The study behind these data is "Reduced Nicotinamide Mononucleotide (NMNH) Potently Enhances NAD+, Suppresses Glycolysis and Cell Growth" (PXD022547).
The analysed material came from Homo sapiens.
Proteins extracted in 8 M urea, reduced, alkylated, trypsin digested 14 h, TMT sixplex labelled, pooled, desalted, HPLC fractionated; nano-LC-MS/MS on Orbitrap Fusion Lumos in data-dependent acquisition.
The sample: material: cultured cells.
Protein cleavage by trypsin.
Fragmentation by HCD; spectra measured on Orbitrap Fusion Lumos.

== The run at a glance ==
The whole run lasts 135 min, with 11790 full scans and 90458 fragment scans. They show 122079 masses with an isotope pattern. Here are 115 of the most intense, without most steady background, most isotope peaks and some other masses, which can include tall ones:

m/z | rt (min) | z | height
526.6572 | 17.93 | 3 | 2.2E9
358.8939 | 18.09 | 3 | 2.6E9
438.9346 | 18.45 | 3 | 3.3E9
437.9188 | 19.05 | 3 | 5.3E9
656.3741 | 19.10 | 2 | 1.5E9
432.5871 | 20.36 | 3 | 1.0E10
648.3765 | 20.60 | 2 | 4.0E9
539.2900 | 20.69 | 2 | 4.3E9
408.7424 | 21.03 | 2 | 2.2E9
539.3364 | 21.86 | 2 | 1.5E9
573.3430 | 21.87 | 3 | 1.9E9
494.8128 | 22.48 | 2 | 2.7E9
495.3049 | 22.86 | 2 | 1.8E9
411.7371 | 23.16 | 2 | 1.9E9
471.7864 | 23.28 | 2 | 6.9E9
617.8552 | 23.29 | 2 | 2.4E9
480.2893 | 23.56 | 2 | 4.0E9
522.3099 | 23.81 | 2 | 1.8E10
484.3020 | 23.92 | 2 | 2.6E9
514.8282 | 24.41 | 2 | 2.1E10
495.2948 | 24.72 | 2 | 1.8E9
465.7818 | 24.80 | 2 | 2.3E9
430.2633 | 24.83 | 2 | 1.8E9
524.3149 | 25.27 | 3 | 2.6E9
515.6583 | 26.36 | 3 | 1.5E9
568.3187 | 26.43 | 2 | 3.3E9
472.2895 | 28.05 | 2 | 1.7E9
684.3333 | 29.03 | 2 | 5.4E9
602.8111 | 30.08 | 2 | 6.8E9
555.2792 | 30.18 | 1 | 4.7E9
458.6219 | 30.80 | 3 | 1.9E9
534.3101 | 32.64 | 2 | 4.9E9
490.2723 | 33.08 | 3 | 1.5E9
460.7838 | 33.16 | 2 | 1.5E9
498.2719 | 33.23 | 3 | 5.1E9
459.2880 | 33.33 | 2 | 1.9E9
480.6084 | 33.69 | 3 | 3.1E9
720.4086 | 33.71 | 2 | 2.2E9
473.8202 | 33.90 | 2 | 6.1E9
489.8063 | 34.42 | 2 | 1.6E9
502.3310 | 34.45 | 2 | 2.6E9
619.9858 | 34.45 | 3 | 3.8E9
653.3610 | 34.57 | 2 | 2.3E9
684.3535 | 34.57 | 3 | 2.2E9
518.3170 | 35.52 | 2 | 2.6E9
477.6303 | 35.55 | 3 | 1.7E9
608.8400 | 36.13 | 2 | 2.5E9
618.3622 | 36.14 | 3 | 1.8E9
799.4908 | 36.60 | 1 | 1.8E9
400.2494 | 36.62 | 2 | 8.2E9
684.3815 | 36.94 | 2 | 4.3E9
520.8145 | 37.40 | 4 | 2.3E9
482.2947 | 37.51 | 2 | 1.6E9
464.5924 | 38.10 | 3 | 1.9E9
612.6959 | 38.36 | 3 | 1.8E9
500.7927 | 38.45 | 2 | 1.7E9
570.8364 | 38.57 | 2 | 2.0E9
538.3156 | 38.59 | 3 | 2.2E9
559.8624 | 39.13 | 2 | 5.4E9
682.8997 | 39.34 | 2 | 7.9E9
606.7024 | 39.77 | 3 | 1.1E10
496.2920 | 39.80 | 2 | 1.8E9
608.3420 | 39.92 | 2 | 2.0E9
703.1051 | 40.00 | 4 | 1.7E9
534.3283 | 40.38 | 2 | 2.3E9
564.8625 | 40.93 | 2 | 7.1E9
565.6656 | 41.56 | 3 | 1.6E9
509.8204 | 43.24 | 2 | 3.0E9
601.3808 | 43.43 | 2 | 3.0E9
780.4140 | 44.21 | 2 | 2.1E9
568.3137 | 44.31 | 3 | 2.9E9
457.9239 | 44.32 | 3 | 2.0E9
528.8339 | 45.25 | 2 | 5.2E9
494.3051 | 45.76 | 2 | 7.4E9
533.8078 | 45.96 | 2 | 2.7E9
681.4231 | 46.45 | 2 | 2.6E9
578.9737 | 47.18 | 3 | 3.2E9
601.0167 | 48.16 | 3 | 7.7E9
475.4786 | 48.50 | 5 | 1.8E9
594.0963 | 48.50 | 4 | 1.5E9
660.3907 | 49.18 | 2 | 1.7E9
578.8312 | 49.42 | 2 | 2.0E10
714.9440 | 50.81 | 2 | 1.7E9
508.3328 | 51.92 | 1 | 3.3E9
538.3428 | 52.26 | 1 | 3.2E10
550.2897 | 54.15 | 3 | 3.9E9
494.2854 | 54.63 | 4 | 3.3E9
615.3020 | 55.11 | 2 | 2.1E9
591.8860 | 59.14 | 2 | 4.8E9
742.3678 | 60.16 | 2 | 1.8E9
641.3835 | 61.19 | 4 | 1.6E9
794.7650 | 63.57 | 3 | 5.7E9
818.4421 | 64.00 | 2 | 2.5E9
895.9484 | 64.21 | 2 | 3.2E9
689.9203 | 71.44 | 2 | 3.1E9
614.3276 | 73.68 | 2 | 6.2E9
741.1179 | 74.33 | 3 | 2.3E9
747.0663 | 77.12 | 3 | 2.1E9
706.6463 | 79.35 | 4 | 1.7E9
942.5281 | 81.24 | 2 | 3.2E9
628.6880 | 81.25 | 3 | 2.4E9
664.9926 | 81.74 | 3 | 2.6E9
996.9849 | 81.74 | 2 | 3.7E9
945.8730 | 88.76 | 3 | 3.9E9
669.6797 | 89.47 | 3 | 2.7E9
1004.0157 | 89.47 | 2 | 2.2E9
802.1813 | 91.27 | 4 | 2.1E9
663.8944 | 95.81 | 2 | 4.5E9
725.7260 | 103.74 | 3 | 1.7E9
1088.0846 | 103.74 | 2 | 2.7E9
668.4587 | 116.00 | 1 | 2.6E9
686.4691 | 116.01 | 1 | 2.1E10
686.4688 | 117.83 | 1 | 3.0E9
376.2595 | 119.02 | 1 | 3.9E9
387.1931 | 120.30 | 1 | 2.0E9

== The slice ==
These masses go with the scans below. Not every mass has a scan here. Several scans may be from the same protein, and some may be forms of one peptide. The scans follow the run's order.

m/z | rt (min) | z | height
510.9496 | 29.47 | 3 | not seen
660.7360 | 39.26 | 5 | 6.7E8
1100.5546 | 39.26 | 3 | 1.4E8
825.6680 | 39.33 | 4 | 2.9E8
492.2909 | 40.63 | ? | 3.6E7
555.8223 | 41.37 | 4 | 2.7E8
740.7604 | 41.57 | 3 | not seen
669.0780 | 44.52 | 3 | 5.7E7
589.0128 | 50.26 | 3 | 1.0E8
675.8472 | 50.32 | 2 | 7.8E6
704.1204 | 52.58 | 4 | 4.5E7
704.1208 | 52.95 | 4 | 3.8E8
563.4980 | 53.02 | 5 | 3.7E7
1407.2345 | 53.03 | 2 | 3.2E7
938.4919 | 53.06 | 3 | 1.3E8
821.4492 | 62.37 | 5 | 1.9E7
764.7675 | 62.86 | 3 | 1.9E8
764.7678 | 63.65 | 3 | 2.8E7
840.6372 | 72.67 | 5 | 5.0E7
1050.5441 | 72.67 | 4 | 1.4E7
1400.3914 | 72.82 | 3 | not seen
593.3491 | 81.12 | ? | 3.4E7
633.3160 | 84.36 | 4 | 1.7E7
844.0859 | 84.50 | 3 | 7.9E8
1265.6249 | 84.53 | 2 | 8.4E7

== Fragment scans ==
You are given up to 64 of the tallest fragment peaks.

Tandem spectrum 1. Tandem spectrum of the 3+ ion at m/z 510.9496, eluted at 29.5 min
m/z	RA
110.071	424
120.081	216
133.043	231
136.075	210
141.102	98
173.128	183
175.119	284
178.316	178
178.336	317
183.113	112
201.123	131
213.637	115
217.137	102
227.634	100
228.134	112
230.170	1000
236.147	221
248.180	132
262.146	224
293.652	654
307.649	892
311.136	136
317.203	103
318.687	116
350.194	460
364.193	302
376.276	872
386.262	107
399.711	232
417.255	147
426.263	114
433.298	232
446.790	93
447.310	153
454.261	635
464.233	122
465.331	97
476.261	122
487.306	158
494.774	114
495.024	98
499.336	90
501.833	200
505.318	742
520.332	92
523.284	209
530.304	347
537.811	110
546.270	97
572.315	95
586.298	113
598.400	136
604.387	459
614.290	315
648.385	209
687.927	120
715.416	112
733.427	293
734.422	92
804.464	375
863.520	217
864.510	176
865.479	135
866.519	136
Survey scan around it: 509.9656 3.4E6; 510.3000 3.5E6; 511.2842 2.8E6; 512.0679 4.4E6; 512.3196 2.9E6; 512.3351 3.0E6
Ranked matches:
* (tmt)-SHC(cam)IAEVEK(tmt)	0.99
Source protein: Albumin (ALB, P02769, Bos taurus), a common contaminant
Identified fragments:
m/z 376.276: y1
m/z 505.318: y2
m/z 604.387: y3
m/z 733.427: y4
m/z 804.464: y5
m/z 317.203: b1
m/z 454.261: b2
m/z 227.634: b2^2
m/z 614.290: b3
m/z 307.649: b3^2
m/z 364.193: b4^2
m/z 399.711: b5^2
m/z 464.233: b6^2
m/z 487.306: y2-H2O
m/z 715.416: y4-H2O
m/z 426.263: a2
m/z 586.298: a3
m/z 110.071: immonium H
m/z 133.043: immonium C(cam)
m/z 230.170: tag ion

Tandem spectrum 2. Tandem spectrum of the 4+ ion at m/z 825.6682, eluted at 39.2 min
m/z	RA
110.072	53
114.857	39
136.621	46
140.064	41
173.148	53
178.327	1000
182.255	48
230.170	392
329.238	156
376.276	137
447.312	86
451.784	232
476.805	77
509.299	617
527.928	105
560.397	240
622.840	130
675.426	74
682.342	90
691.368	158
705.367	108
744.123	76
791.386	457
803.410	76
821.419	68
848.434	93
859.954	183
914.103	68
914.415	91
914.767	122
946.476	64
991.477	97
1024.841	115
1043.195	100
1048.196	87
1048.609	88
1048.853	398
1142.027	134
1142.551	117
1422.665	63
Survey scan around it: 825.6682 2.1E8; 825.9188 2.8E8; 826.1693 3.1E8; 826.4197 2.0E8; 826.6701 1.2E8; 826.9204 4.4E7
Ranked matches:
* (tmt)-VHK(tmt)EC(cam)C(cam)HGDLLEC(cam)ADDRADLAK(tmt)	0.99
Source protein: Albumin (ALB, P02769, Bos taurus), a common contaminant
Identified fragments:
m/z 376.276: y1
m/z 447.312: y2
m/z 560.397: y3
m/z 675.426: y4
m/z 451.784: y6^2
m/z 509.299: y7^2
m/z 682.342: y10^2
m/z 803.410: y12^2
m/z 859.954: y13^2
m/z 329.238: b1
m/z 476.805: b4^2
m/z 705.367: b7^2
m/z 791.386: b9^2
m/z 527.928: b9^3
m/z 1142.027: b15^2
m/z 914.103: b19^3
m/z 821.419: prec-NH3^4
m/z 110.072: immonium H
m/z 230.170: tag ion

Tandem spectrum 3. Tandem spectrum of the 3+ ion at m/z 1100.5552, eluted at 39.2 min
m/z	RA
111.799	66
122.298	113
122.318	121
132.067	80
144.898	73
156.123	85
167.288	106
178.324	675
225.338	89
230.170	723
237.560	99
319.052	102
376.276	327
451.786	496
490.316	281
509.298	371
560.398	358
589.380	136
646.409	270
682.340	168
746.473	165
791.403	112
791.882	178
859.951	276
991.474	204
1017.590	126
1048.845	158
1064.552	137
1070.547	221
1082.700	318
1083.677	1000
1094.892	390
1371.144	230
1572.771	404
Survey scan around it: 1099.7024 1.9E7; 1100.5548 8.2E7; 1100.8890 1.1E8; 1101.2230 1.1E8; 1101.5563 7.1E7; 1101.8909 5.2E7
Same neutral mass as scan 2, at another charge and at about the same time. Recurring here: that scan's y1, y3, y6^2, y7^2, y10^2 and y13^2.
Ranked matches:
* (tmt)-VHK(tmt)EC(cam)C(cam)HGDLLEC(cam)ADDRADLAK(tmt)	0.90
Source protein: Albumin (ALB, P02769, Bos taurus), a common contaminant
Identified fragments:
m/z 376.276: y1
m/z 560.398: y3
m/z 451.786: y6^2
m/z 1017.590: y7
m/z 509.298: y7^2
m/z 682.340: y10^2
m/z 859.951: y13^2
m/z 1094.892: prec-NH3^3
m/z 230.170: tag ion

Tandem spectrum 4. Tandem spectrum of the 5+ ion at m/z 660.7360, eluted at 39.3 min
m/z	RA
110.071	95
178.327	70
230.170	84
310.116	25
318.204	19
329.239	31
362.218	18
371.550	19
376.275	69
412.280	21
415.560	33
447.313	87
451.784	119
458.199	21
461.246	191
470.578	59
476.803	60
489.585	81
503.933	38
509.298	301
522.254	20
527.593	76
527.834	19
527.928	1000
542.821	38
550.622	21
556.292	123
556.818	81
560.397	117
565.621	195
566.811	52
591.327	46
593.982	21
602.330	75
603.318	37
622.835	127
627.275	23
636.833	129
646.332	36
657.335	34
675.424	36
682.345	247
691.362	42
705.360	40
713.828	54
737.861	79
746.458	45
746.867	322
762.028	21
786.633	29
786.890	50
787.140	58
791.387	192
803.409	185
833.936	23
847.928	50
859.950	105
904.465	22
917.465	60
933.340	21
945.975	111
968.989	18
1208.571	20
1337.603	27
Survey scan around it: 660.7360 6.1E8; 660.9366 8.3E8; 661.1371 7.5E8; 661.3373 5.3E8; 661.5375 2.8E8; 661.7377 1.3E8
The same neutral mass as scan 2, in a different charge state and at about the same time. Shared peaks include that scan's y2, y3, y4, y6^2, y7^2, y10^2, y12^2 and y13^2.
Ranked matches:
* (tmt)-VHK(tmt)EC(cam)C(cam)HGDLLEC(cam)ADDRADLAK(tmt)	0.99
Source protein: Albumin (ALB, P02769, Bos taurus), a common contaminant
Identified fragments:
m/z 376.275: y1
m/z 447.313: y2
m/z 560.397: y3
m/z 675.424: y4
m/z 746.458: y5
m/z 451.784: y6^2
m/z 509.298: y7^2
m/z 566.811: y8^2
m/z 602.330: y9^2
m/z 682.345: y10^2
m/z 746.867: y11^2
m/z 803.409: y12^2
m/z 859.950: y13^2
m/z 917.465: y14^2
m/z 945.975: y15^2
m/z 329.239: b1
m/z 412.280: b3^2
m/z 476.803: b4^2
m/z 318.204: b4^3
m/z 556.818: b5^2
m/z 371.550: b5^3
m/z 636.833: b6^2
m/z 705.360: b7^2
m/z 470.578: b7^3
m/z 489.585: b8^3
m/z 791.387: b9^2
m/z 527.928: b9^3
m/z 847.928: b10^2
m/z 565.621: b10^3
m/z 904.465: b11^2
m/z 603.318: b11^3
m/z 968.989: b12^2
m/z 646.332: b12^3
m/z 737.861: y11-H2O^2
m/z 657.335: prec-NH3^5
m/z 310.116: internal-HGD
m/z 458.199: internal-ADDR
m/z 110.071: immonium H
m/z 230.170: tag ion

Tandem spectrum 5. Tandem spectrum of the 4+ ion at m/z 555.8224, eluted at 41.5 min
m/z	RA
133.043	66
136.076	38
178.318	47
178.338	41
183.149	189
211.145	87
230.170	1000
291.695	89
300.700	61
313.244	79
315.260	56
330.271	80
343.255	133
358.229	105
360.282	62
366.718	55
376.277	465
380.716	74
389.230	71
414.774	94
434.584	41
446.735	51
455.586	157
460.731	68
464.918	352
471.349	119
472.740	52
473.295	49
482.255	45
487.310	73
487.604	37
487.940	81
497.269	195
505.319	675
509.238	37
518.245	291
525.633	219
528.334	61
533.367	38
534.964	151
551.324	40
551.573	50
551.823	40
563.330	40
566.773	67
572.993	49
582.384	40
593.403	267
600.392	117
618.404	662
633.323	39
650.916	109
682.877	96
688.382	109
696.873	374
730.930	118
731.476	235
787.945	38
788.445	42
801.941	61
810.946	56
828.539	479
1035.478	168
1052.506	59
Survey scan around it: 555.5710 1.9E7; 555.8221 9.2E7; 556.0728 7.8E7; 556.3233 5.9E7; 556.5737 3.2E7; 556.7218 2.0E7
Ranked matches:
* LK(tmt)EC(cam)C(cam)DK(tmt)PLLEK(tmt)	0.99
Source protein: Albumin (ALB, P02769, Bos taurus), a common contaminant
Identified fragments:
m/z 376.277: y1
m/z 505.319: y2
m/z 618.404: y3
m/z 828.539: y5
m/z 414.774: y5^2
m/z 593.403: y6^2
m/z 650.916: y7^2
m/z 730.930: y8^2
m/z 810.946: y9^2
m/z 471.349: b2
m/z 600.392: b3
m/z 300.700: b3^2
m/z 380.716: b4^2
m/z 460.731: b5^2
m/z 1035.478: b6
m/z 518.245: b6^2
m/z 696.873: b7^2
m/z 464.918: b7^3
m/z 497.269: b8^3
m/z 801.941: b9^2
m/z 534.964: b9^3
m/z 487.310: y2-H2O
m/z 582.384: b3-H2O
m/z 291.695: b3-H2O^2
m/z 509.238: b6-H2O^2
m/z 551.324: prec-H2O^4
m/z 183.149: internal-PL-CO
m/z 211.145: internal-PL
m/z 473.295: internal-DK(tmt)
m/z 633.323: internal-C(cam)DK(tmt)
m/z 133.043: immonium C(cam)
m/z 230.170: tag ion
m/z 551.573: prec-H2O^4+i
m/z 551.823: prec-H2O^4+2i

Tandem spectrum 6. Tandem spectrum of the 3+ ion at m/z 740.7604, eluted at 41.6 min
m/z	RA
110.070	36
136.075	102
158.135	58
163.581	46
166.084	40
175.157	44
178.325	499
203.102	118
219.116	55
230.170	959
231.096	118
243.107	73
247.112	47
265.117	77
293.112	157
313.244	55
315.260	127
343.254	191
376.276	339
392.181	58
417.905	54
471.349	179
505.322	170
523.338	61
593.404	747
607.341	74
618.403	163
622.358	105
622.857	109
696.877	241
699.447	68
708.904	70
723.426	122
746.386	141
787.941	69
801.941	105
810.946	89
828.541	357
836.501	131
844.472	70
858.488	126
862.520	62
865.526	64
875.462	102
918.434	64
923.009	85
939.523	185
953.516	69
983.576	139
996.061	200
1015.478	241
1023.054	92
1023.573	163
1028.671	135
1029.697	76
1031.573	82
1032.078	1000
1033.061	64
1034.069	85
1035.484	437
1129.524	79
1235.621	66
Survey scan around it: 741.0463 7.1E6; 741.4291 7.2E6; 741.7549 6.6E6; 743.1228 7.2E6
The same neutral mass as scan 5, at another charge and at about the same time. Shared peaks include scan 5's b7^2, b9^2, y1, y2, y3, y5, y6^2 and y9^2.
Ranked matches:
* LK(tmt)EC(cam)C(cam)DK(tmt)PLLEK(tmt)	0.99
Source protein: Albumin (ALB, P02769, Bos taurus), a common contaminant
Identified fragments:
m/z 376.276: y1
m/z 505.322: y2
m/z 618.403: y3
m/z 828.541: y5
m/z 593.404: y6^2
m/z 810.946: y9^2
m/z 875.462: y10^2
m/z 471.349: b2
m/z 1035.484: b6
m/z 696.877: b7^2
m/z 801.941: b9^2
m/z 858.488: b10^2
m/z 923.009: b11^2
m/z 230.170: tag ion

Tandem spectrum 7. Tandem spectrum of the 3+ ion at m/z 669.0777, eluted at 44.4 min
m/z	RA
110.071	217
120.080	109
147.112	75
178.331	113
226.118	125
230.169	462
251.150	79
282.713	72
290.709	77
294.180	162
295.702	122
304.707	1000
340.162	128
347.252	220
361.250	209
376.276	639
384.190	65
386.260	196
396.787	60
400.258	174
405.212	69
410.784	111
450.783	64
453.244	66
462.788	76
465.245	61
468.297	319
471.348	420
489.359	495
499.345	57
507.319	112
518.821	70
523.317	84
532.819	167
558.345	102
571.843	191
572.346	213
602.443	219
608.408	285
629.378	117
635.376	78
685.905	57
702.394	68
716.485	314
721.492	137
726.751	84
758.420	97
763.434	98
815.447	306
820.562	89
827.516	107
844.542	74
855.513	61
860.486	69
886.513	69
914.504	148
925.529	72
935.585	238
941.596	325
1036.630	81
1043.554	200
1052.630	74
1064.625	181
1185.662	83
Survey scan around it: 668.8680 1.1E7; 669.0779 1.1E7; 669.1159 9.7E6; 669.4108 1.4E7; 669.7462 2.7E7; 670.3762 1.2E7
Ranked matches:
* LK(tmt)HLVDEPQNLIK(tmt)	0.99
Source protein: Albumin (ALB, P02769, Bos taurus), a common contaminant
Identified fragments:
m/z 376.276: y1
m/z 489.359: y2
m/z 602.443: y3
m/z 716.485: y4
m/z 844.542: y5
m/z 941.596: y6
m/z 1185.662: y8
m/z 471.348: b2
m/z 608.408: b3
m/z 304.707: b3^2
m/z 721.492: b4
m/z 361.250: b4^2
m/z 820.562: b5
m/z 410.784: b5^2
m/z 935.585: b6
m/z 468.297: b6^2
m/z 1064.625: b7
m/z 532.819: b7^2
m/z 702.394: b10^2
m/z 827.516: y5-NH3
m/z 462.788: y6-NH3^2
m/z 1052.630: y7-H2O
m/z 295.702: b3-H2O^2
m/z 1036.630: a7
m/z 226.118: internal-PQ
m/z 251.150: internal-HL
m/z 340.162: internal-PQN
m/z 453.244: internal-PQNL
m/z 465.245: internal-HLVD
m/z 110.071: immonium H
m/z 230.169: tag ion

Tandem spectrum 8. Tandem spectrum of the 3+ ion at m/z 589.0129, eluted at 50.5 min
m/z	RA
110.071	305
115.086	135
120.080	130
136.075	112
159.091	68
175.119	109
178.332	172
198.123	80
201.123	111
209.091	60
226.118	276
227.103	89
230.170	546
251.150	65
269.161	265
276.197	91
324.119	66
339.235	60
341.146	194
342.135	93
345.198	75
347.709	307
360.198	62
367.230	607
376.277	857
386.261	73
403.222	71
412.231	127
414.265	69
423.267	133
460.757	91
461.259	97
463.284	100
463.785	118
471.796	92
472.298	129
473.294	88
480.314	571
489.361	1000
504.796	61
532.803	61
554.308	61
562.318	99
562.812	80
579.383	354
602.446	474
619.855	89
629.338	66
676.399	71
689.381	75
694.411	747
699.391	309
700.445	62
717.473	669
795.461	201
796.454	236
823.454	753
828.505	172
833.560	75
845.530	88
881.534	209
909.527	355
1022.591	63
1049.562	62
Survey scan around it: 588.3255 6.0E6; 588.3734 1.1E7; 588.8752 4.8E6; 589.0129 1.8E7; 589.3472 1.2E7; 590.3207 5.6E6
Relative to scan 7, this peptide measures about 240.19 Da lighter. Shared peaks include scan 7's y1, y2 and y3.
Ranked matches:
* (tmt)-HLVDEPQN(deam)LIK(tmt)	0.99
Source protein: Albumin (ALB, P02769, Bos taurus), a common contaminant
Identified fragments:
m/z 376.277: y1
m/z 489.361: y2
m/z 602.446: y3
m/z 717.473: y4
m/z 845.530: y5
m/z 423.267: y5^2
m/z 471.796: y6^2
m/z 367.230: b1
m/z 480.314: b2
m/z 579.383: b3
m/z 694.411: b4
m/z 347.709: b4^2
m/z 823.454: b5
m/z 412.231: b5^2
m/z 460.757: b6^2
m/z 700.445: y4-NH3
m/z 828.505: y5-NH3
m/z 463.284: y6-NH3^2
m/z 676.399: b4-H2O
m/z 403.222: b5-H2O^2
m/z 339.235: a1
m/z 795.461: a5
m/z 198.123: internal-PQ-CO
m/z 209.091: internal-EP-H2O
m/z 226.118: internal-PQ
m/z 227.103: internal-EP
m/z 341.146: internal-PQN(deam)
m/z 110.071: immonium H
m/z 230.170: tag ion
m/z 461.259: b6^2+i

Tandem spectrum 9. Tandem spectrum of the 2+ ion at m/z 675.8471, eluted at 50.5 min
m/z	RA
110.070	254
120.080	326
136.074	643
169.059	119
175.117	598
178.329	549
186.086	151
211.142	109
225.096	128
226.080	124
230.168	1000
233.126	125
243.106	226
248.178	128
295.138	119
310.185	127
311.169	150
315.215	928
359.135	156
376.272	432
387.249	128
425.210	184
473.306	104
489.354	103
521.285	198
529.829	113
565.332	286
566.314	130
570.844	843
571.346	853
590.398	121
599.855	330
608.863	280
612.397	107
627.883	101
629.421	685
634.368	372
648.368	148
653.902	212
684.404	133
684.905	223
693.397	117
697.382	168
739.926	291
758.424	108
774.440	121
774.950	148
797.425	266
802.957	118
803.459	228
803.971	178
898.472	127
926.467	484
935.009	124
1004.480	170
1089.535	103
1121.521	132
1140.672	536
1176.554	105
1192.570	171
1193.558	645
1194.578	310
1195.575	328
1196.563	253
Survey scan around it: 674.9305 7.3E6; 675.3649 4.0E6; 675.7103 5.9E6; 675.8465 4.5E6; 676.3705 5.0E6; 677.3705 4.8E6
Ranked matches:
* (tmt)-GSFLYEYSR	0.98
Source protein: Albumin (ALB, P02769, Bos taurus), a common contaminant
Identified fragments:
m/z 175.117: y1
m/z 425.210: y3
m/z 521.285: b3
m/z 634.368: b4
m/z 797.425: b5
m/z 926.467: b6
m/z 1089.535: b7
m/z 1176.554: b8
m/z 898.472: a6
m/z 120.080: immonium F
m/z 136.074: immonium Y
m/z 230.168: tag ion

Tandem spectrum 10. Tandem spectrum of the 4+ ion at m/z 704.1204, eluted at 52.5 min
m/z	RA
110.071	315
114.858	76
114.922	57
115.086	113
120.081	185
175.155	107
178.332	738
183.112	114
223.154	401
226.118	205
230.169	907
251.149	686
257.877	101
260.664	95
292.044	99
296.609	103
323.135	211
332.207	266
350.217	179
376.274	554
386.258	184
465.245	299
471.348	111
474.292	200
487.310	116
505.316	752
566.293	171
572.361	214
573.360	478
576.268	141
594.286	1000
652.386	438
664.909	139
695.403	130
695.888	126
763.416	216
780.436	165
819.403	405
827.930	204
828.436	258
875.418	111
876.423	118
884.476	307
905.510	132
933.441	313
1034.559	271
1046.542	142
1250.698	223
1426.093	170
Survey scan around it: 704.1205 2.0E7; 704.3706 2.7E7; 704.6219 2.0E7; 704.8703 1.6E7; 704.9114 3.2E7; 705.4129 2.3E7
Ranked matches:
* HLVDEPQNLIK(tmt)QNC(cam)DQFEK(tmt)	0.99
Source protein: Albumin (ALB, P02769, Bos taurus), a common contaminant
Identified fragments:
m/z 376.274: y1
m/z 505.316: y2
m/z 652.386: y3
m/z 780.436: y4
m/z 827.930: y9^2
m/z 884.476: y10^2
m/z 251.149: b2
m/z 350.217: b3
m/z 465.245: b4
m/z 594.286: b5
m/z 819.403: b7
m/z 933.441: b8
m/z 487.310: y2-H2O
m/z 763.416: y4-NH3
m/z 332.207: b3-H2O
m/z 576.268: b5-H2O
m/z 223.154: a2
m/z 566.293: a5
m/z 226.118: internal-PQ
m/z 471.348: internal-IK(tmt)
m/z 110.071: immonium H
m/z 120.081: immonium F
m/z 230.169: tag ion
m/z 828.436: y9^2+i

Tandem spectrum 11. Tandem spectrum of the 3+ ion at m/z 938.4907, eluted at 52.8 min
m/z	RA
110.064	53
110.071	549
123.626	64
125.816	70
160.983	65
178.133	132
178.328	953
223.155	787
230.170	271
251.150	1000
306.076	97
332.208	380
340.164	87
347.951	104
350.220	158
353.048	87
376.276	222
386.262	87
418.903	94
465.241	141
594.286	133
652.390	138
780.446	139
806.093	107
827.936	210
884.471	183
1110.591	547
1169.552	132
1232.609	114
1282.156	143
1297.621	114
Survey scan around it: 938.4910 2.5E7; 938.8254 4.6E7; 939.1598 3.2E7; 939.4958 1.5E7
The same neutral mass as scan 10, at another charge and at about the same time. Shared peaks include that scan's b3, b4, b5, y1, y3, y4, y9^2 and y10^2.
Ranked matches:
* HLVDEPQNLIK(tmt)QNC(cam)DQFEK(tmt)	0.99
Source protein: Albumin (ALB, P02769, Bos taurus), a common contaminant
Identified fragments:
m/z 376.276: y1
m/z 652.390: y3
m/z 780.446: y4
m/z 1169.552: y7
m/z 1297.621: y8
m/z 827.936: y9^2
m/z 884.471: y10^2
m/z 1110.591: y14^2
m/z 1232.609: y16^2
m/z 1282.156: y17^2
m/z 251.150: b2
m/z 350.220: b3
m/z 465.241: b4
m/z 594.286: b5
m/z 332.208: b3-H2O
m/z 223.155: a2
m/z 340.164: internal-PQN
m/z 110.071: immonium H
m/z 230.170: tag ion

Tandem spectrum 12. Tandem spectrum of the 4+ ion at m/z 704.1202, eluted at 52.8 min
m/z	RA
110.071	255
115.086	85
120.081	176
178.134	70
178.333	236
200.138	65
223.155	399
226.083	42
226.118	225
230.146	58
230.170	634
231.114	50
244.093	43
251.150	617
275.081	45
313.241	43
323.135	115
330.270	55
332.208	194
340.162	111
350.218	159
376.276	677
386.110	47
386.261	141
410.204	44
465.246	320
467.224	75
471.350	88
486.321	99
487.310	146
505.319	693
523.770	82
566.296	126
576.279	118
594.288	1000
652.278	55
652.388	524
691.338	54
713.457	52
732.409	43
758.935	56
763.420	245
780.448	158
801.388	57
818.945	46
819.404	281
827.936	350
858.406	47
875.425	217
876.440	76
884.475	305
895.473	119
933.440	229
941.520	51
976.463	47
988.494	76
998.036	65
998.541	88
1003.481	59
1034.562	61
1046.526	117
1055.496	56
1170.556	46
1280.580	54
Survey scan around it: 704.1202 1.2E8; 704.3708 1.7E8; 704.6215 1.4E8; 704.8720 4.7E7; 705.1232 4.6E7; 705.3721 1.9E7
The same precursor as scan 10 and at about the same time. Recurring here: that scan's b7, b8, y1, y2, y3, y4, y9^2 and y10^2.
Ranked matches:
* HLVDEPQNLIK(tmt)QNC(cam)DQFEK(tmt)	0.99
Source protein: Albumin (ALB, P02769, Bos taurus), a common contaminant
Identified fragments:
m/z 376.276: y1
m/z 505.319: y2
m/z 652.388: y3
m/z 780.448: y4
m/z 895.473: y5
m/z 1055.496: y6
m/z 827.936: y9^2
m/z 884.475: y10^2
m/z 998.036: y12^2
m/z 251.150: b2
m/z 350.218: b3
m/z 465.246: b4
m/z 594.288: b5
m/z 691.338: b6
m/z 819.404: b7
m/z 410.204: b7^2
m/z 933.440: b8
m/z 467.224: b8^2
m/z 1046.526: b9
m/z 523.770: b9^2
m/z 758.935: b11^2
m/z 487.310: y2-H2O
m/z 763.420: y4-NH3
m/z 1280.580: y8-NH3
m/z 332.208: b3-H2O
m/z 576.279: b5-H2O
m/z 801.388: b7-H2O
m/z 223.155: a2
m/z 566.296: a5
m/z 226.118: internal-PQ
m/z 244.093: internal-DQ
m/z 275.081: internal-NC(cam)
m/z 340.162: internal-PQN
m/z 471.350: internal-IK(tmt)
m/z 486.321: internal-K(tmt)Q
m/z 110.071: immonium H
m/z 120.081: immonium F
m/z 230.170: tag ion
m/z 998.541: y12^2+i

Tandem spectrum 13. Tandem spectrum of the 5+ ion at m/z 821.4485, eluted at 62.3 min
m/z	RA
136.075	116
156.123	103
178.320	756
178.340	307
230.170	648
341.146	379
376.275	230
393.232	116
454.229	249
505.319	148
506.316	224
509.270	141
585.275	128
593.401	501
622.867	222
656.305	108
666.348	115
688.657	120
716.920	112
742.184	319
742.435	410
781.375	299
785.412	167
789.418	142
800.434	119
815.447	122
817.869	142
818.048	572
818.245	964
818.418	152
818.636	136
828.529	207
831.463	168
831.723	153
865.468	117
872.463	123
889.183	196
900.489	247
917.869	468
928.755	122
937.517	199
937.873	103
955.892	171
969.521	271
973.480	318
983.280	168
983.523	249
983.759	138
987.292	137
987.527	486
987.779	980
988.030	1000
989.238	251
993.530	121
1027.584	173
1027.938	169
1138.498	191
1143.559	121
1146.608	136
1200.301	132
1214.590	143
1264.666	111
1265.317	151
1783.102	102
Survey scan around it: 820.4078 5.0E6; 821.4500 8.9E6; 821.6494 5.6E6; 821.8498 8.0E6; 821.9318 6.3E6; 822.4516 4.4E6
Against scan 5, the neutral mass is about 1882.95 Da heavier. The peaks in common include scan 5's y1, y2, y5 and y6^2.
Ranked matches:
* (tmt)-YIC(cam)DNQDTISSK(tmt)LK(tmt)EC(cam)C(cam)DK(tmt)PLLEK(tmt)	0.90
Source protein: Albumin (ALB, P02769, Bos taurus), a common contaminant
Identified fragments:
m/z 376.275: y1
m/z 505.319: y2
m/z 828.529: y5
m/z 593.401: y6^2
m/z 917.869: y15^3
m/z 989.238: y17^3
m/z 1027.584: y18^3
m/z 393.232: b1
m/z 506.316: b2
m/z 666.348: b3
m/z 781.375: b4
m/z 1138.498: b7
m/z 973.480: b18^3
m/z 1200.301: b22^3
m/z 818.048: prec-NH3^5
m/z 136.075: immonium Y
m/z 230.170: tag ion
m/z 818.245: prec-NH3^5+i

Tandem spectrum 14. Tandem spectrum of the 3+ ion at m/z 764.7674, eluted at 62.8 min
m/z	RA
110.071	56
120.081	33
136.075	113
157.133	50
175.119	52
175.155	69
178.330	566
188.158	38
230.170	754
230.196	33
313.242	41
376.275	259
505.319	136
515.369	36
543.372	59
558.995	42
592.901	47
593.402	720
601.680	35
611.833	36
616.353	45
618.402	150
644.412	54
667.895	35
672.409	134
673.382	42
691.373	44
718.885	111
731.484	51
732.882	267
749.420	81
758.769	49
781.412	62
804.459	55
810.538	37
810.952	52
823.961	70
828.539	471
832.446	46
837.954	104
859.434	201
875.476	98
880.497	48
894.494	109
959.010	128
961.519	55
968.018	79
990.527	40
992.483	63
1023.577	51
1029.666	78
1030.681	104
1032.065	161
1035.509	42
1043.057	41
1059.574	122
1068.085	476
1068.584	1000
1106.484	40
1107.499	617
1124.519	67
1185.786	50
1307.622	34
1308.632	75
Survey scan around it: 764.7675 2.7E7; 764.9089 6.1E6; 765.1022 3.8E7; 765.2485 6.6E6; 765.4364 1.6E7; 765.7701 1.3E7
Compared with scan 5, the neutral mass is about 72.02 Da heavier. The peaks in common include that scan's y1, y2, y3, y5, y6^2 and y9^2. Shifted by that mass, divided by the ion's charge: scan 5's b2 to 543.372, b3 to 672.409, b6 to 1107.499, b7^2 to 732.882, b9^2 to 837.954.
Ranked matches:
* (tmt)-LK(lac)EC(cam)C(cam)DK(tmt)PLLEK(tmt)	0.75
Source protein: Albumin (ALB, P02769, Bos taurus), a common contaminant, if the peptide is right
Identified fragments:
m/z 376.275: y1
m/z 505.319: y2
m/z 618.402: y3
m/z 731.484: y4
m/z 828.539: y5
m/z 1185.786: y6
m/z 593.402: y6^2
m/z 810.952: y9^2
m/z 875.476: y10^2
m/z 543.372: b2
m/z 672.409: b3
m/z 832.446: b4
m/z 992.483: b5
m/z 1107.499: b6
m/z 732.882: b7^2
m/z 781.412: b8^2
m/z 837.954: b9^2
m/z 894.494: b10^2
m/z 959.010: b11^2
m/z 810.538: y5-H2O
m/z 515.369: a2
m/z 644.412: a3
m/z 758.769: prec-H2O^3
m/z 230.170: tag ion

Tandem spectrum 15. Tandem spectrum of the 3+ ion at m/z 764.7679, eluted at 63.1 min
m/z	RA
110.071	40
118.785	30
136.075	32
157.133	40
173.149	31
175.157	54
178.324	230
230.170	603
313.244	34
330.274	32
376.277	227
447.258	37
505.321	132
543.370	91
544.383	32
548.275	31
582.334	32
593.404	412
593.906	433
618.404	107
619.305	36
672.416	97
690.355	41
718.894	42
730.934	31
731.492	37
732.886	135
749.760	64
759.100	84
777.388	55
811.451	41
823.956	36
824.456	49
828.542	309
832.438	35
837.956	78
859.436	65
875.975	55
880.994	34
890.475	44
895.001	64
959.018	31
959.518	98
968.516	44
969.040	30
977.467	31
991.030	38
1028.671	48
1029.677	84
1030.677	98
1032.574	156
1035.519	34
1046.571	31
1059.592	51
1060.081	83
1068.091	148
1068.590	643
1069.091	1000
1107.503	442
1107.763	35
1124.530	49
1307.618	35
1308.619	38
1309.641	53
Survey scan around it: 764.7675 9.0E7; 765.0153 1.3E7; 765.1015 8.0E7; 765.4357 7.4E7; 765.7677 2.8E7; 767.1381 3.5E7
Against scan 5, this peptide measures about 72.02 Da heavier. Recurring here: scan 5's y1, y2, y3, y5, y6^2 and y8^2. Moved by the same mass, divided by the ion's charge: that scan's b2 to 543.370, b3 to 672.416, b6 to 1107.503, b7^2 to 732.886, b9^2 to 837.956.
Ranked matches:
* (tmt)-LK(lac)EC(cam)C(cam)DK(tmt)PLLEK(tmt)	0.70
Source protein: Albumin (ALB, P02769, Bos taurus), a common contaminant, if the peptide is right
Identified fragments:
m/z 376.277: y1
m/z 505.321: y2
m/z 618.404: y3
m/z 731.492: y4
m/z 828.542: y5
m/z 593.404: y6^2
m/z 730.934: y8^2
m/z 543.370: b2
m/z 672.416: b3
m/z 1107.503: b6
m/z 732.886: b7^2
m/z 837.956: b9^2
m/z 959.018: b11^2
m/z 759.100: prec-NH3^3
m/z 230.170: tag ion
m/z 593.906: y6^2+i

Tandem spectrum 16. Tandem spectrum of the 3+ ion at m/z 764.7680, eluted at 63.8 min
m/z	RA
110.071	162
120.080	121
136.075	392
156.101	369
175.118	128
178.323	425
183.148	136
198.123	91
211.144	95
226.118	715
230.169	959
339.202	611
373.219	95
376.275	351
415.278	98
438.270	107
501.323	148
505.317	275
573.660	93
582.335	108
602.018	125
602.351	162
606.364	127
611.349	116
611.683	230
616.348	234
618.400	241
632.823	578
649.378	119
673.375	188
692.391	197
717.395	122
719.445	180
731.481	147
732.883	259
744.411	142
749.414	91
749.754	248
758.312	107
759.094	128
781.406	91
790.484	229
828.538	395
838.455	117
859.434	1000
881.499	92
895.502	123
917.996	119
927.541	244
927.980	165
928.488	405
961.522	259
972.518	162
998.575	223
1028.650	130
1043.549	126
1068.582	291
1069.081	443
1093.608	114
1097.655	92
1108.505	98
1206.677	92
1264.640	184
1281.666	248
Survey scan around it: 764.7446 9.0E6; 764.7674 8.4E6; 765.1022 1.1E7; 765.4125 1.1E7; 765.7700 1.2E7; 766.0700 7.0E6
Relative to scan 5, this peptide measures about 72.02 Da heavier. Recurring here: scan 5's y1, y2, y3 and y5. Shifted by that mass, divided by the ion's charge: that scan's b7^2 to 732.883.
Ranked matches:
* (tmt)-LK(tmt)EC(cam)C(cam)DK(lac)PLLEK(tmt)	0.75
Source protein: Albumin (ALB, P02769, Bos taurus), a common contaminant, if the peptide is right
Identified fragments:
m/z 376.275: y1
m/z 505.317: y2
m/z 618.400: y3
m/z 731.481: y4
m/z 828.538: y5
m/z 1028.650: y6
m/z 415.278: b3^2
m/z 1264.640: b6
m/z 632.823: b6^2
m/z 732.883: b7^2
m/z 781.406: b8^2
m/z 759.094: prec-NH3^3
m/z 230.169: tag ion

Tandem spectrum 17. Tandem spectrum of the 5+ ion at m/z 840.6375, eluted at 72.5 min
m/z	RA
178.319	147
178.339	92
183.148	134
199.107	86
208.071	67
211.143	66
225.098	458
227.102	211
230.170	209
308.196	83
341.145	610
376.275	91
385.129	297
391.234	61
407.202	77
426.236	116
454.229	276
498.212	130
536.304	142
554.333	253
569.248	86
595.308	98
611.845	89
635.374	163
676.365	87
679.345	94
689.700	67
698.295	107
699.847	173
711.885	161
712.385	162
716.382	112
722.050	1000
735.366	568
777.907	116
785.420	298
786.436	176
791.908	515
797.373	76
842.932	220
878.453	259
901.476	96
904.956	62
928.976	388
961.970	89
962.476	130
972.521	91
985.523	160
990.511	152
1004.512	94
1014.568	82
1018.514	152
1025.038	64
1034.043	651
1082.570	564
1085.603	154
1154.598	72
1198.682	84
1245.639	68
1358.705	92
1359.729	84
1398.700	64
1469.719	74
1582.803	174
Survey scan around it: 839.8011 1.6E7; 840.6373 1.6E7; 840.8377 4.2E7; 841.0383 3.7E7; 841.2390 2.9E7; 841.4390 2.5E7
Ranked matches:
* SHC(cam)IAEVEK(tmt)DAIPENLPPLTADFAEDK(tmt)DVC(cam)K(tmt)	0.99
Source protein: Albumin (ALB, P02769, Bos taurus), a common contaminant
Identified fragments:
m/z 376.275: y1
m/z 536.304: y2
m/z 635.374: y3
m/z 554.333: y5^2
m/z 611.845: y6^2
m/z 676.365: y7^2
m/z 711.885: y8^2
m/z 785.420: y9^2
m/z 842.932: y10^2
m/z 878.453: y11^2
m/z 928.976: y12^2
m/z 985.523: y13^2
m/z 1034.043: y14^2
m/z 689.700: y14^3
m/z 1082.570: y15^2
m/z 722.050: y15^3
m/z 225.098: b2
m/z 385.129: b3
m/z 498.212: b4
m/z 569.248: b5
m/z 698.295: b6
m/z 1398.700: b10
m/z 699.847: b10^2
m/z 1469.719: b11
m/z 735.366: b11^2
m/z 1582.803: b12
m/z 791.908: b12^2
m/z 904.956: b14^2
m/z 961.970: b15^2
m/z 1018.514: b16^2
m/z 679.345: b16^3
m/z 1025.038: y14-H2O^2
m/z 183.148: internal-IP-CO
m/z 199.107: internal-PE-CO
m/z 211.143: internal-IP
m/z 227.102: internal-PE
m/z 308.196: internal-LPP
m/z 341.145: internal-PEN
m/z 454.229: internal-IPEN
m/z 595.308: internal-PPLTAD
m/z 230.170: tag ion
m/z 712.385: y8^2+i
m/z 962.476: b15^2+i

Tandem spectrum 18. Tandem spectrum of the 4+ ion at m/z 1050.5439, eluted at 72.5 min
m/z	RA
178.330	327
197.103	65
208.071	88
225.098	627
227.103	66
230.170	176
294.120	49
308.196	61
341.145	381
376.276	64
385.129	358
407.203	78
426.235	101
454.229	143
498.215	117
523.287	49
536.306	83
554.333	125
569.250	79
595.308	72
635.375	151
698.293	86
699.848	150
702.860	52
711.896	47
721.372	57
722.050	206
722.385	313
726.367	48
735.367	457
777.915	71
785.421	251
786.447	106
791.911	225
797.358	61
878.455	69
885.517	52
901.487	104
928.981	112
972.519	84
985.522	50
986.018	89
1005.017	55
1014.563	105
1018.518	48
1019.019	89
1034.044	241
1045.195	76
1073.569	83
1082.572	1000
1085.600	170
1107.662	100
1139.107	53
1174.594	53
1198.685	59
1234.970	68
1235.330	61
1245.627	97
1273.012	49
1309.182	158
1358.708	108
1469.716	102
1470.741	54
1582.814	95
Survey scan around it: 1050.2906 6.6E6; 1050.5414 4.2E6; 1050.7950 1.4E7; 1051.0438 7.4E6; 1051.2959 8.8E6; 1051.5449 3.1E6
The same neutral mass as scan 17, at another charge and at about the same time. Shared peaks include that scan's y5^2, y9^2, y11^2, y12^2, y13^2, y14^2, y15^2 and y15^3.
Ranked matches:
* SHC(cam)IAEVEK(tmt)DAIPENLPPLTADFAEDK(tmt)DVC(cam)K(tmt)	0.99
Source protein: Albumin (ALB, P02769, Bos taurus), a common contaminant
Identified fragments:
m/z 376.276: y1
m/z 536.306: y2
m/z 635.375: y3
m/z 1107.662: y5
m/z 554.333: y5^2
m/z 785.421: y9^2
m/z 878.455: y11^2
m/z 928.981: y12^2
m/z 985.522: y13^2
m/z 1034.044: y14^2
m/z 1082.572: y15^2
m/z 722.050: y15^3
m/z 1139.107: y16^2
m/z 1309.182: y19^2
m/z 225.098: b2
m/z 385.129: b3
m/z 498.215: b4
m/z 569.250: b5
m/z 698.293: b6
m/z 797.358: b7
m/z 699.848: b10^2
m/z 1469.716: b11
m/z 735.367: b11^2
m/z 1582.814: b12
m/z 791.911: b12^2
m/z 1018.518: b16^2
m/z 1073.569: y15-H2O^2
m/z 726.367: b11-H2O^2
m/z 197.103: a2
m/z 227.103: internal-PE
m/z 308.196: internal-LPP
m/z 341.145: internal-PEN
m/z 454.229: internal-IPEN
m/z 595.308: internal-PPLTAD
m/z 230.170: tag ion
m/z 722.385: y15^3+i
m/z 986.018: y13^2+i
m/z 1019.019: b16^2+i

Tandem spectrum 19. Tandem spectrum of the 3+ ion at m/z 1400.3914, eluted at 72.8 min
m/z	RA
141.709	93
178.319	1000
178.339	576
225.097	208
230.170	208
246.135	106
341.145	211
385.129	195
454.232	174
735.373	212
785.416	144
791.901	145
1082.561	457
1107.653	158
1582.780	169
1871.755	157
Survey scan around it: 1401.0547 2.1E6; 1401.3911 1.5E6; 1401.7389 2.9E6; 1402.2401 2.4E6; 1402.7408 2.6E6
Same neutral mass as scan 17, in a different charge state and at about the same time. Shared peaks include that scan's b2, b3, b11^2, b12, b12^2, y9^2 and y15^2.
Ranked matches:
* SHC(cam)IAEVEK(tmt)DAIPENLPPLTADFAEDK(tmt)DVC(cam)K(tmt)	0.60
Source protein: Albumin (ALB, P02769, Bos taurus), a common contaminant, if the peptide is right
Identified fragments:
m/z 1107.653: y5
m/z 785.416: y9^2
m/z 1082.561: y15^2
m/z 225.097: b2
m/z 385.129: b3
m/z 735.373: b11^2
m/z 1582.780: b12
m/z 791.901: b12^2
m/z 341.145: internal-PEN
m/z 230.170: tag ion

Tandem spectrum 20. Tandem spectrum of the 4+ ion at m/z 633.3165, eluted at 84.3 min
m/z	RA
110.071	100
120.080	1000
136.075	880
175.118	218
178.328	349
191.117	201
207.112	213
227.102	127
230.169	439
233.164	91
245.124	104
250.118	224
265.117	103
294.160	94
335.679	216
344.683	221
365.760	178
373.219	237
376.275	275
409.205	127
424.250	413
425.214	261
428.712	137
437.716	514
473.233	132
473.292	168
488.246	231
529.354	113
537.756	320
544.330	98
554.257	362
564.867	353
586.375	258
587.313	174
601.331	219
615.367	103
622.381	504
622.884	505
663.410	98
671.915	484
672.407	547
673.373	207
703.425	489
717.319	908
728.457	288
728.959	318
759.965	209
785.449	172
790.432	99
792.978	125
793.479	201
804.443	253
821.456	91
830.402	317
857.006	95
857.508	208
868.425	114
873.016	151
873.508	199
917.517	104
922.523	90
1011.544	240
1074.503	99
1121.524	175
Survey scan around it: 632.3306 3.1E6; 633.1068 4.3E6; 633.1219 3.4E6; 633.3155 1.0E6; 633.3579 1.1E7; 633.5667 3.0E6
Ranked matches:
* NYQEAK(tmt)DAFLGSFLYEYSR	0.90
Source protein: Albumin (ALB, P02769, Bos taurus), a common contaminant
Identified fragments:
m/z 175.118: y1
m/z 425.214: y3
m/z 554.257: y4
m/z 717.319: y5
m/z 830.402: y6
m/z 1121.524: y9
m/z 245.124: y2-NH3
m/z 250.118: a2
m/z 544.330: internal-AK(tmt)D
m/z 615.367: internal-AK(tmt)DA
m/z 673.373: internal-EAK(tmt)D
m/z 120.080: immonium F
m/z 136.075: immonium Y
m/z 230.169: tag ion

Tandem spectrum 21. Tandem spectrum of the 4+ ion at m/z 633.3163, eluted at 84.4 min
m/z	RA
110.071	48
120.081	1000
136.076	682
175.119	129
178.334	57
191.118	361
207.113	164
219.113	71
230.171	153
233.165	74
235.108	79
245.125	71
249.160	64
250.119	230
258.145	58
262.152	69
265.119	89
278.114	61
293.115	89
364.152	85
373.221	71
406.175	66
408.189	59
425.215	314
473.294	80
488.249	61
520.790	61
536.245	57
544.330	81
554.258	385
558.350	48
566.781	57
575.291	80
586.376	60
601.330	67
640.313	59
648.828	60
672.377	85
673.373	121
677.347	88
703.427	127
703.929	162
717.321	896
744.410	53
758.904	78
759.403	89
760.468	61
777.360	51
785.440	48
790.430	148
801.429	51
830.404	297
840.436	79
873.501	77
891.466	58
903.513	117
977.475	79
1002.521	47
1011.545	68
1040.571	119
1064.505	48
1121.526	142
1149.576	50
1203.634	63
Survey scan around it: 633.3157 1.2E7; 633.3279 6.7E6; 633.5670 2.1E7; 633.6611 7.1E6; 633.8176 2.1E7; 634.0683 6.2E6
Same precursor as scan 20 and at about the same time. Shared peaks include scan 20's y1, y3, y4, y5, y6 and y9.
Ranked matches:
* NYQEAK(tmt)DAFLGSFLYEYSR	0.99
Source protein: Albumin (ALB, P02769, Bos taurus), a common contaminant
Identified fragments:
m/z 175.119: y1
m/z 262.152: y2
m/z 425.215: y3
m/z 554.258: y4
m/z 717.321: y5
m/z 830.404: y6
m/z 977.475: y7
m/z 1064.505: y8
m/z 1121.526: y9
m/z 278.114: b2
m/z 406.175: b3
m/z 1149.576: b8
m/z 575.291: b8^2
m/z 648.828: b9^2
m/z 245.125: y2-NH3
m/z 408.189: y3-NH3
m/z 536.245: y4-H2O
m/z 566.781: b8-NH3^2
m/z 640.313: b9-NH3^2
m/z 250.119: a2
m/z 191.118: internal-AF-CO
m/z 207.113: internal-SF-CO
m/z 219.113: internal-AF
m/z 235.108: internal-SF
m/z 258.145: internal-LGS
m/z 265.119: internal-YE-CO
m/z 293.115: internal-YE
m/z 473.294: internal-K(tmt)D
m/z 544.330: internal-AK(tmt)D
m/z 558.350: internal-EAK(tmt)
m/z 673.373: internal-EAK(tmt)D
m/z 120.081: immonium F
m/z 136.076: immonium Y
m/z 230.171: tag ion

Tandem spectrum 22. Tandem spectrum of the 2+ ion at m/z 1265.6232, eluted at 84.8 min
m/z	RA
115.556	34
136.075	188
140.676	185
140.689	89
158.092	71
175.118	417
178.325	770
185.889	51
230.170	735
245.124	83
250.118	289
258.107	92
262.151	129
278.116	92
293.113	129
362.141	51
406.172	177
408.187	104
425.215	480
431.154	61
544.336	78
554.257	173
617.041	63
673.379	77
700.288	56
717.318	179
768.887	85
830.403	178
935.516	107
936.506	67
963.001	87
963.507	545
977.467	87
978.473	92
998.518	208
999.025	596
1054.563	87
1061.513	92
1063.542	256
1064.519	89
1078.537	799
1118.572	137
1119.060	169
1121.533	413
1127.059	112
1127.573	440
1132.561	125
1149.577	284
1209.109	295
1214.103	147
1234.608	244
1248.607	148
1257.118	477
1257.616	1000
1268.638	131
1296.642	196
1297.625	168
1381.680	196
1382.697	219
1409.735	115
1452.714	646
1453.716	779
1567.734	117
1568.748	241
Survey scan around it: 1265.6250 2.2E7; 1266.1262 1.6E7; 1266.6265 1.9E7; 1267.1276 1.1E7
Same neutral mass as scan 21, at another charge and at about the same time. The peaks in common include that scan's y2, y3, y4, y5, y6, y7, y8 and y9.
Ranked matches:
* NYQEAK(tmt)DAFLGSFLYEYSR	0.99
Source protein: Albumin (ALB, P02769, Bos taurus), a common contaminant
Identified fragments:
m/z 175.118: y1
m/z 262.151: y2
m/z 425.215: y3
m/z 554.257: y4
m/z 717.318: y5
m/z 830.403: y6
m/z 977.467: y7
m/z 1064.519: y8
m/z 1121.533: y9
m/z 1234.608: y10
m/z 1381.680: y11
m/z 1452.714: y12
m/z 1567.734: y13
m/z 963.001: y14^2
m/z 998.518: y15^2
m/z 1127.059: y17^2
m/z 278.116: b2
m/z 406.172: b3
m/z 963.507: b6
m/z 1078.537: b7
m/z 1149.577: b8
m/z 1296.642: b9
m/z 1409.735: b10
m/z 158.092: y1-NH3
m/z 245.124: y2-NH3
m/z 408.187: y3-NH3
m/z 700.288: y5-NH3
m/z 1118.572: y17-NH3^2
m/z 1061.513: b7-NH3
m/z 1132.561: b8-NH3
m/z 768.887: b12-NH3^2
m/z 250.118: a2
m/z 935.516: a6
m/z 1268.638: a9
m/z 1257.118: prec-NH3^2
m/z 258.107: internal-QE
m/z 293.113: internal-YE
m/z 136.075: immonium Y
m/z 230.170: tag ion
m/z 978.473: y7+i
m/z 1257.616: prec-NH3^2+i
m/z 1453.716: y12+i

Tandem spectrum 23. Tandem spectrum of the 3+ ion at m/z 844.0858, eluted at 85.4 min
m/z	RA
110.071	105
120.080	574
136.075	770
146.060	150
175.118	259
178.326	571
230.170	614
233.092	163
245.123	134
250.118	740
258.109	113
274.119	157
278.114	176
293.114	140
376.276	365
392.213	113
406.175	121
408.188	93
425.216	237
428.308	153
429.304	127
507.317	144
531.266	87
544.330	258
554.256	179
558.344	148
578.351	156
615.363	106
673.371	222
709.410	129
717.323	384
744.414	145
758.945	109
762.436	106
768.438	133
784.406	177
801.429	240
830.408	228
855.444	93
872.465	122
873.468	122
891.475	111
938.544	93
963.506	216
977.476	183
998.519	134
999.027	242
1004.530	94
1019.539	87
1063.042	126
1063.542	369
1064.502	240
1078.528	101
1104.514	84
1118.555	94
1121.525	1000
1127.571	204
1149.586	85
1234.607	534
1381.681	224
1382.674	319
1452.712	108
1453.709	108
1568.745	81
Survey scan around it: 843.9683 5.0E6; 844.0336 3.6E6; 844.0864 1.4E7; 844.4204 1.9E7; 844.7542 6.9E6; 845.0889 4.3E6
The same neutral mass as scan 21, at another charge. Recurring here: that scan's y1, y3, y4, y5, y6, y7, y8 and y9.
Ranked matches:
* NYQEAK(tmt)DAFLGSFLYEYSR	0.99
Source protein: Albumin (ALB, P02769, Bos taurus), a common contaminant
Identified fragments:
m/z 175.118: y1
m/z 425.216: y3
m/z 554.256: y4
m/z 717.323: y5
m/z 830.408: y6
m/z 977.476: y7
m/z 1064.502: y8
m/z 1121.525: y9
m/z 1234.607: y10
m/z 1381.681: y11
m/z 1452.712: y12
m/z 998.519: y15^2
m/z 1063.042: y16^2
m/z 278.114: b2
m/z 406.175: b3
m/z 963.506: b6
m/z 1078.528: b7
m/z 1149.586: b8
m/z 245.123: y2-NH3
m/z 408.188: y3-NH3
m/z 1104.514: y9-NH3
m/z 1118.555: y17-NH3^2
m/z 531.266: b7-NH3^2
m/z 250.118: a2
m/z 258.109: internal-QE
m/z 293.114: internal-YE
m/z 429.304: internal-AK(tmt)
m/z 544.330: internal-AK(tmt)D
m/z 558.344: internal-EAK(tmt)
m/z 615.363: internal-AK(tmt)DA
m/z 673.371: internal-EAK(tmt)D
m/z 120.080: immonium F
m/z 136.075: immonium Y
m/z 230.170: tag ion
m/z 999.027: y15^2+i
m/z 1382.674: y11+i
m/z 1453.709: y12+i

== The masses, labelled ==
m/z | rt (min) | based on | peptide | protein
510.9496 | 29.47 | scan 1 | (tmt)-SHC(cam)IAEVEK(tmt) | ALB of Bos taurus, a contaminant
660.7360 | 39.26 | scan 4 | (tmt)-VHK(tmt)EC(cam)C(cam)HGDLLEC(cam)ADDRADLAK(tmt) | ALB of Bos taurus, a contaminant
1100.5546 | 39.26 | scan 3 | (tmt)-VHK(tmt)EC(cam)C(cam)HGDLLEC(cam)ADDRADLAK(tmt) | ALB of Bos taurus, a contaminant
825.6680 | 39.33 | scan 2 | (tmt)-VHK(tmt)EC(cam)C(cam)HGDLLEC(cam)ADDRADLAK(tmt) | ALB of Bos taurus, a contaminant
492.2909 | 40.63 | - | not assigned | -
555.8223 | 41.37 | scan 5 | LK(tmt)EC(cam)C(cam)DK(tmt)PLLEK(tmt) | ALB of Bos taurus, a contaminant
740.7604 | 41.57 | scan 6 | LK(tmt)EC(cam)C(cam)DK(tmt)PLLEK(tmt) | ALB of Bos taurus, a contaminant
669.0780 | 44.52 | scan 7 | LK(tmt)HLVDEPQNLIK(tmt) | ALB of Bos taurus, a contaminant
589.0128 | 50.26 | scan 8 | (tmt)-HLVDEPQN(deam)LIK(tmt) | ALB of Bos taurus, a contaminant
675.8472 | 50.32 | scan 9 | (tmt)-GSFLYEYSR | ALB of Bos taurus, a contaminant
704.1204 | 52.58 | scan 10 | HLVDEPQNLIK(tmt)QNC(cam)DQFEK(tmt) | ALB of Bos taurus, a contaminant
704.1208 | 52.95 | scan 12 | HLVDEPQNLIK(tmt)QNC(cam)DQFEK(tmt) | ALB of Bos taurus, a contaminant
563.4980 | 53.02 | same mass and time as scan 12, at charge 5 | HLVDEPQNLIK(tmt)QNC(cam)DQFEK(tmt) | ALB of Bos taurus, a contaminant
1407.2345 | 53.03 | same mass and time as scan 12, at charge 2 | HLVDEPQNLIK(tmt)QNC(cam)DQFEK(tmt) | ALB of Bos taurus, a contaminant
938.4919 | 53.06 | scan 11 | HLVDEPQNLIK(tmt)QNC(cam)DQFEK(tmt) | ALB of Bos taurus, a contaminant
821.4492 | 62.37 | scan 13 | (tmt)-YIC(cam)DNQDTISSK(tmt)LK(tmt)EC(cam)C(cam)DK(tmt)PLLEK(tmt) | ALB of Bos taurus, a contaminant
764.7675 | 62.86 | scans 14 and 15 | (tmt)-LK(lac)EC(cam)C(cam)DK(tmt)PLLEK(tmt) (uncertain) | ALB of Bos taurus, a contaminant, if the peptide is right
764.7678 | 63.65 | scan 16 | (tmt)-LK(tmt)EC(cam)C(cam)DK(lac)PLLEK(tmt) (uncertain) | ALB of Bos taurus, a contaminant, if the peptide is right
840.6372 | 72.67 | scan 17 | SHC(cam)IAEVEK(tmt)DAIPENLPPLTADFAEDK(tmt)DVC(cam)K(tmt) | ALB of Bos taurus, a contaminant
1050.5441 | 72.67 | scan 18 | SHC(cam)IAEVEK(tmt)DAIPENLPPLTADFAEDK(tmt)DVC(cam)K(tmt) | ALB of Bos taurus, a contaminant
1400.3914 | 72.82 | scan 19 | SHC(cam)IAEVEK(tmt)DAIPENLPPLTADFAEDK(tmt)DVC(cam)K(tmt) (uncertain) | ALB of Bos taurus, a contaminant, if the peptide is right
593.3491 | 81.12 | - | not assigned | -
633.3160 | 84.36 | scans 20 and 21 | NYQEAK(tmt)DAFLGSFLYEYSR | ALB of Bos taurus, a contaminant
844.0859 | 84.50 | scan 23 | NYQEAK(tmt)DAFLGSFLYEYSR | ALB of Bos taurus, a contaminant
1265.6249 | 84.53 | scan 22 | NYQEAK(tmt)DAFLGSFLYEYSR | ALB of Bos taurus, a contaminant

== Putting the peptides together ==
- Scans 1, 2, 3, 4, 5, 6, 7, 8, 9, 10, 11, 12, 13, 17, 18, 20, 21, 22 and 23: 10 peptides of Albumin (ALB, P02769, Bos taurus), a common contaminant. These scans cover residues 264-359 and 400-420 of its 607 residues. Scans 14, 15, 16 and 19 may belong here too.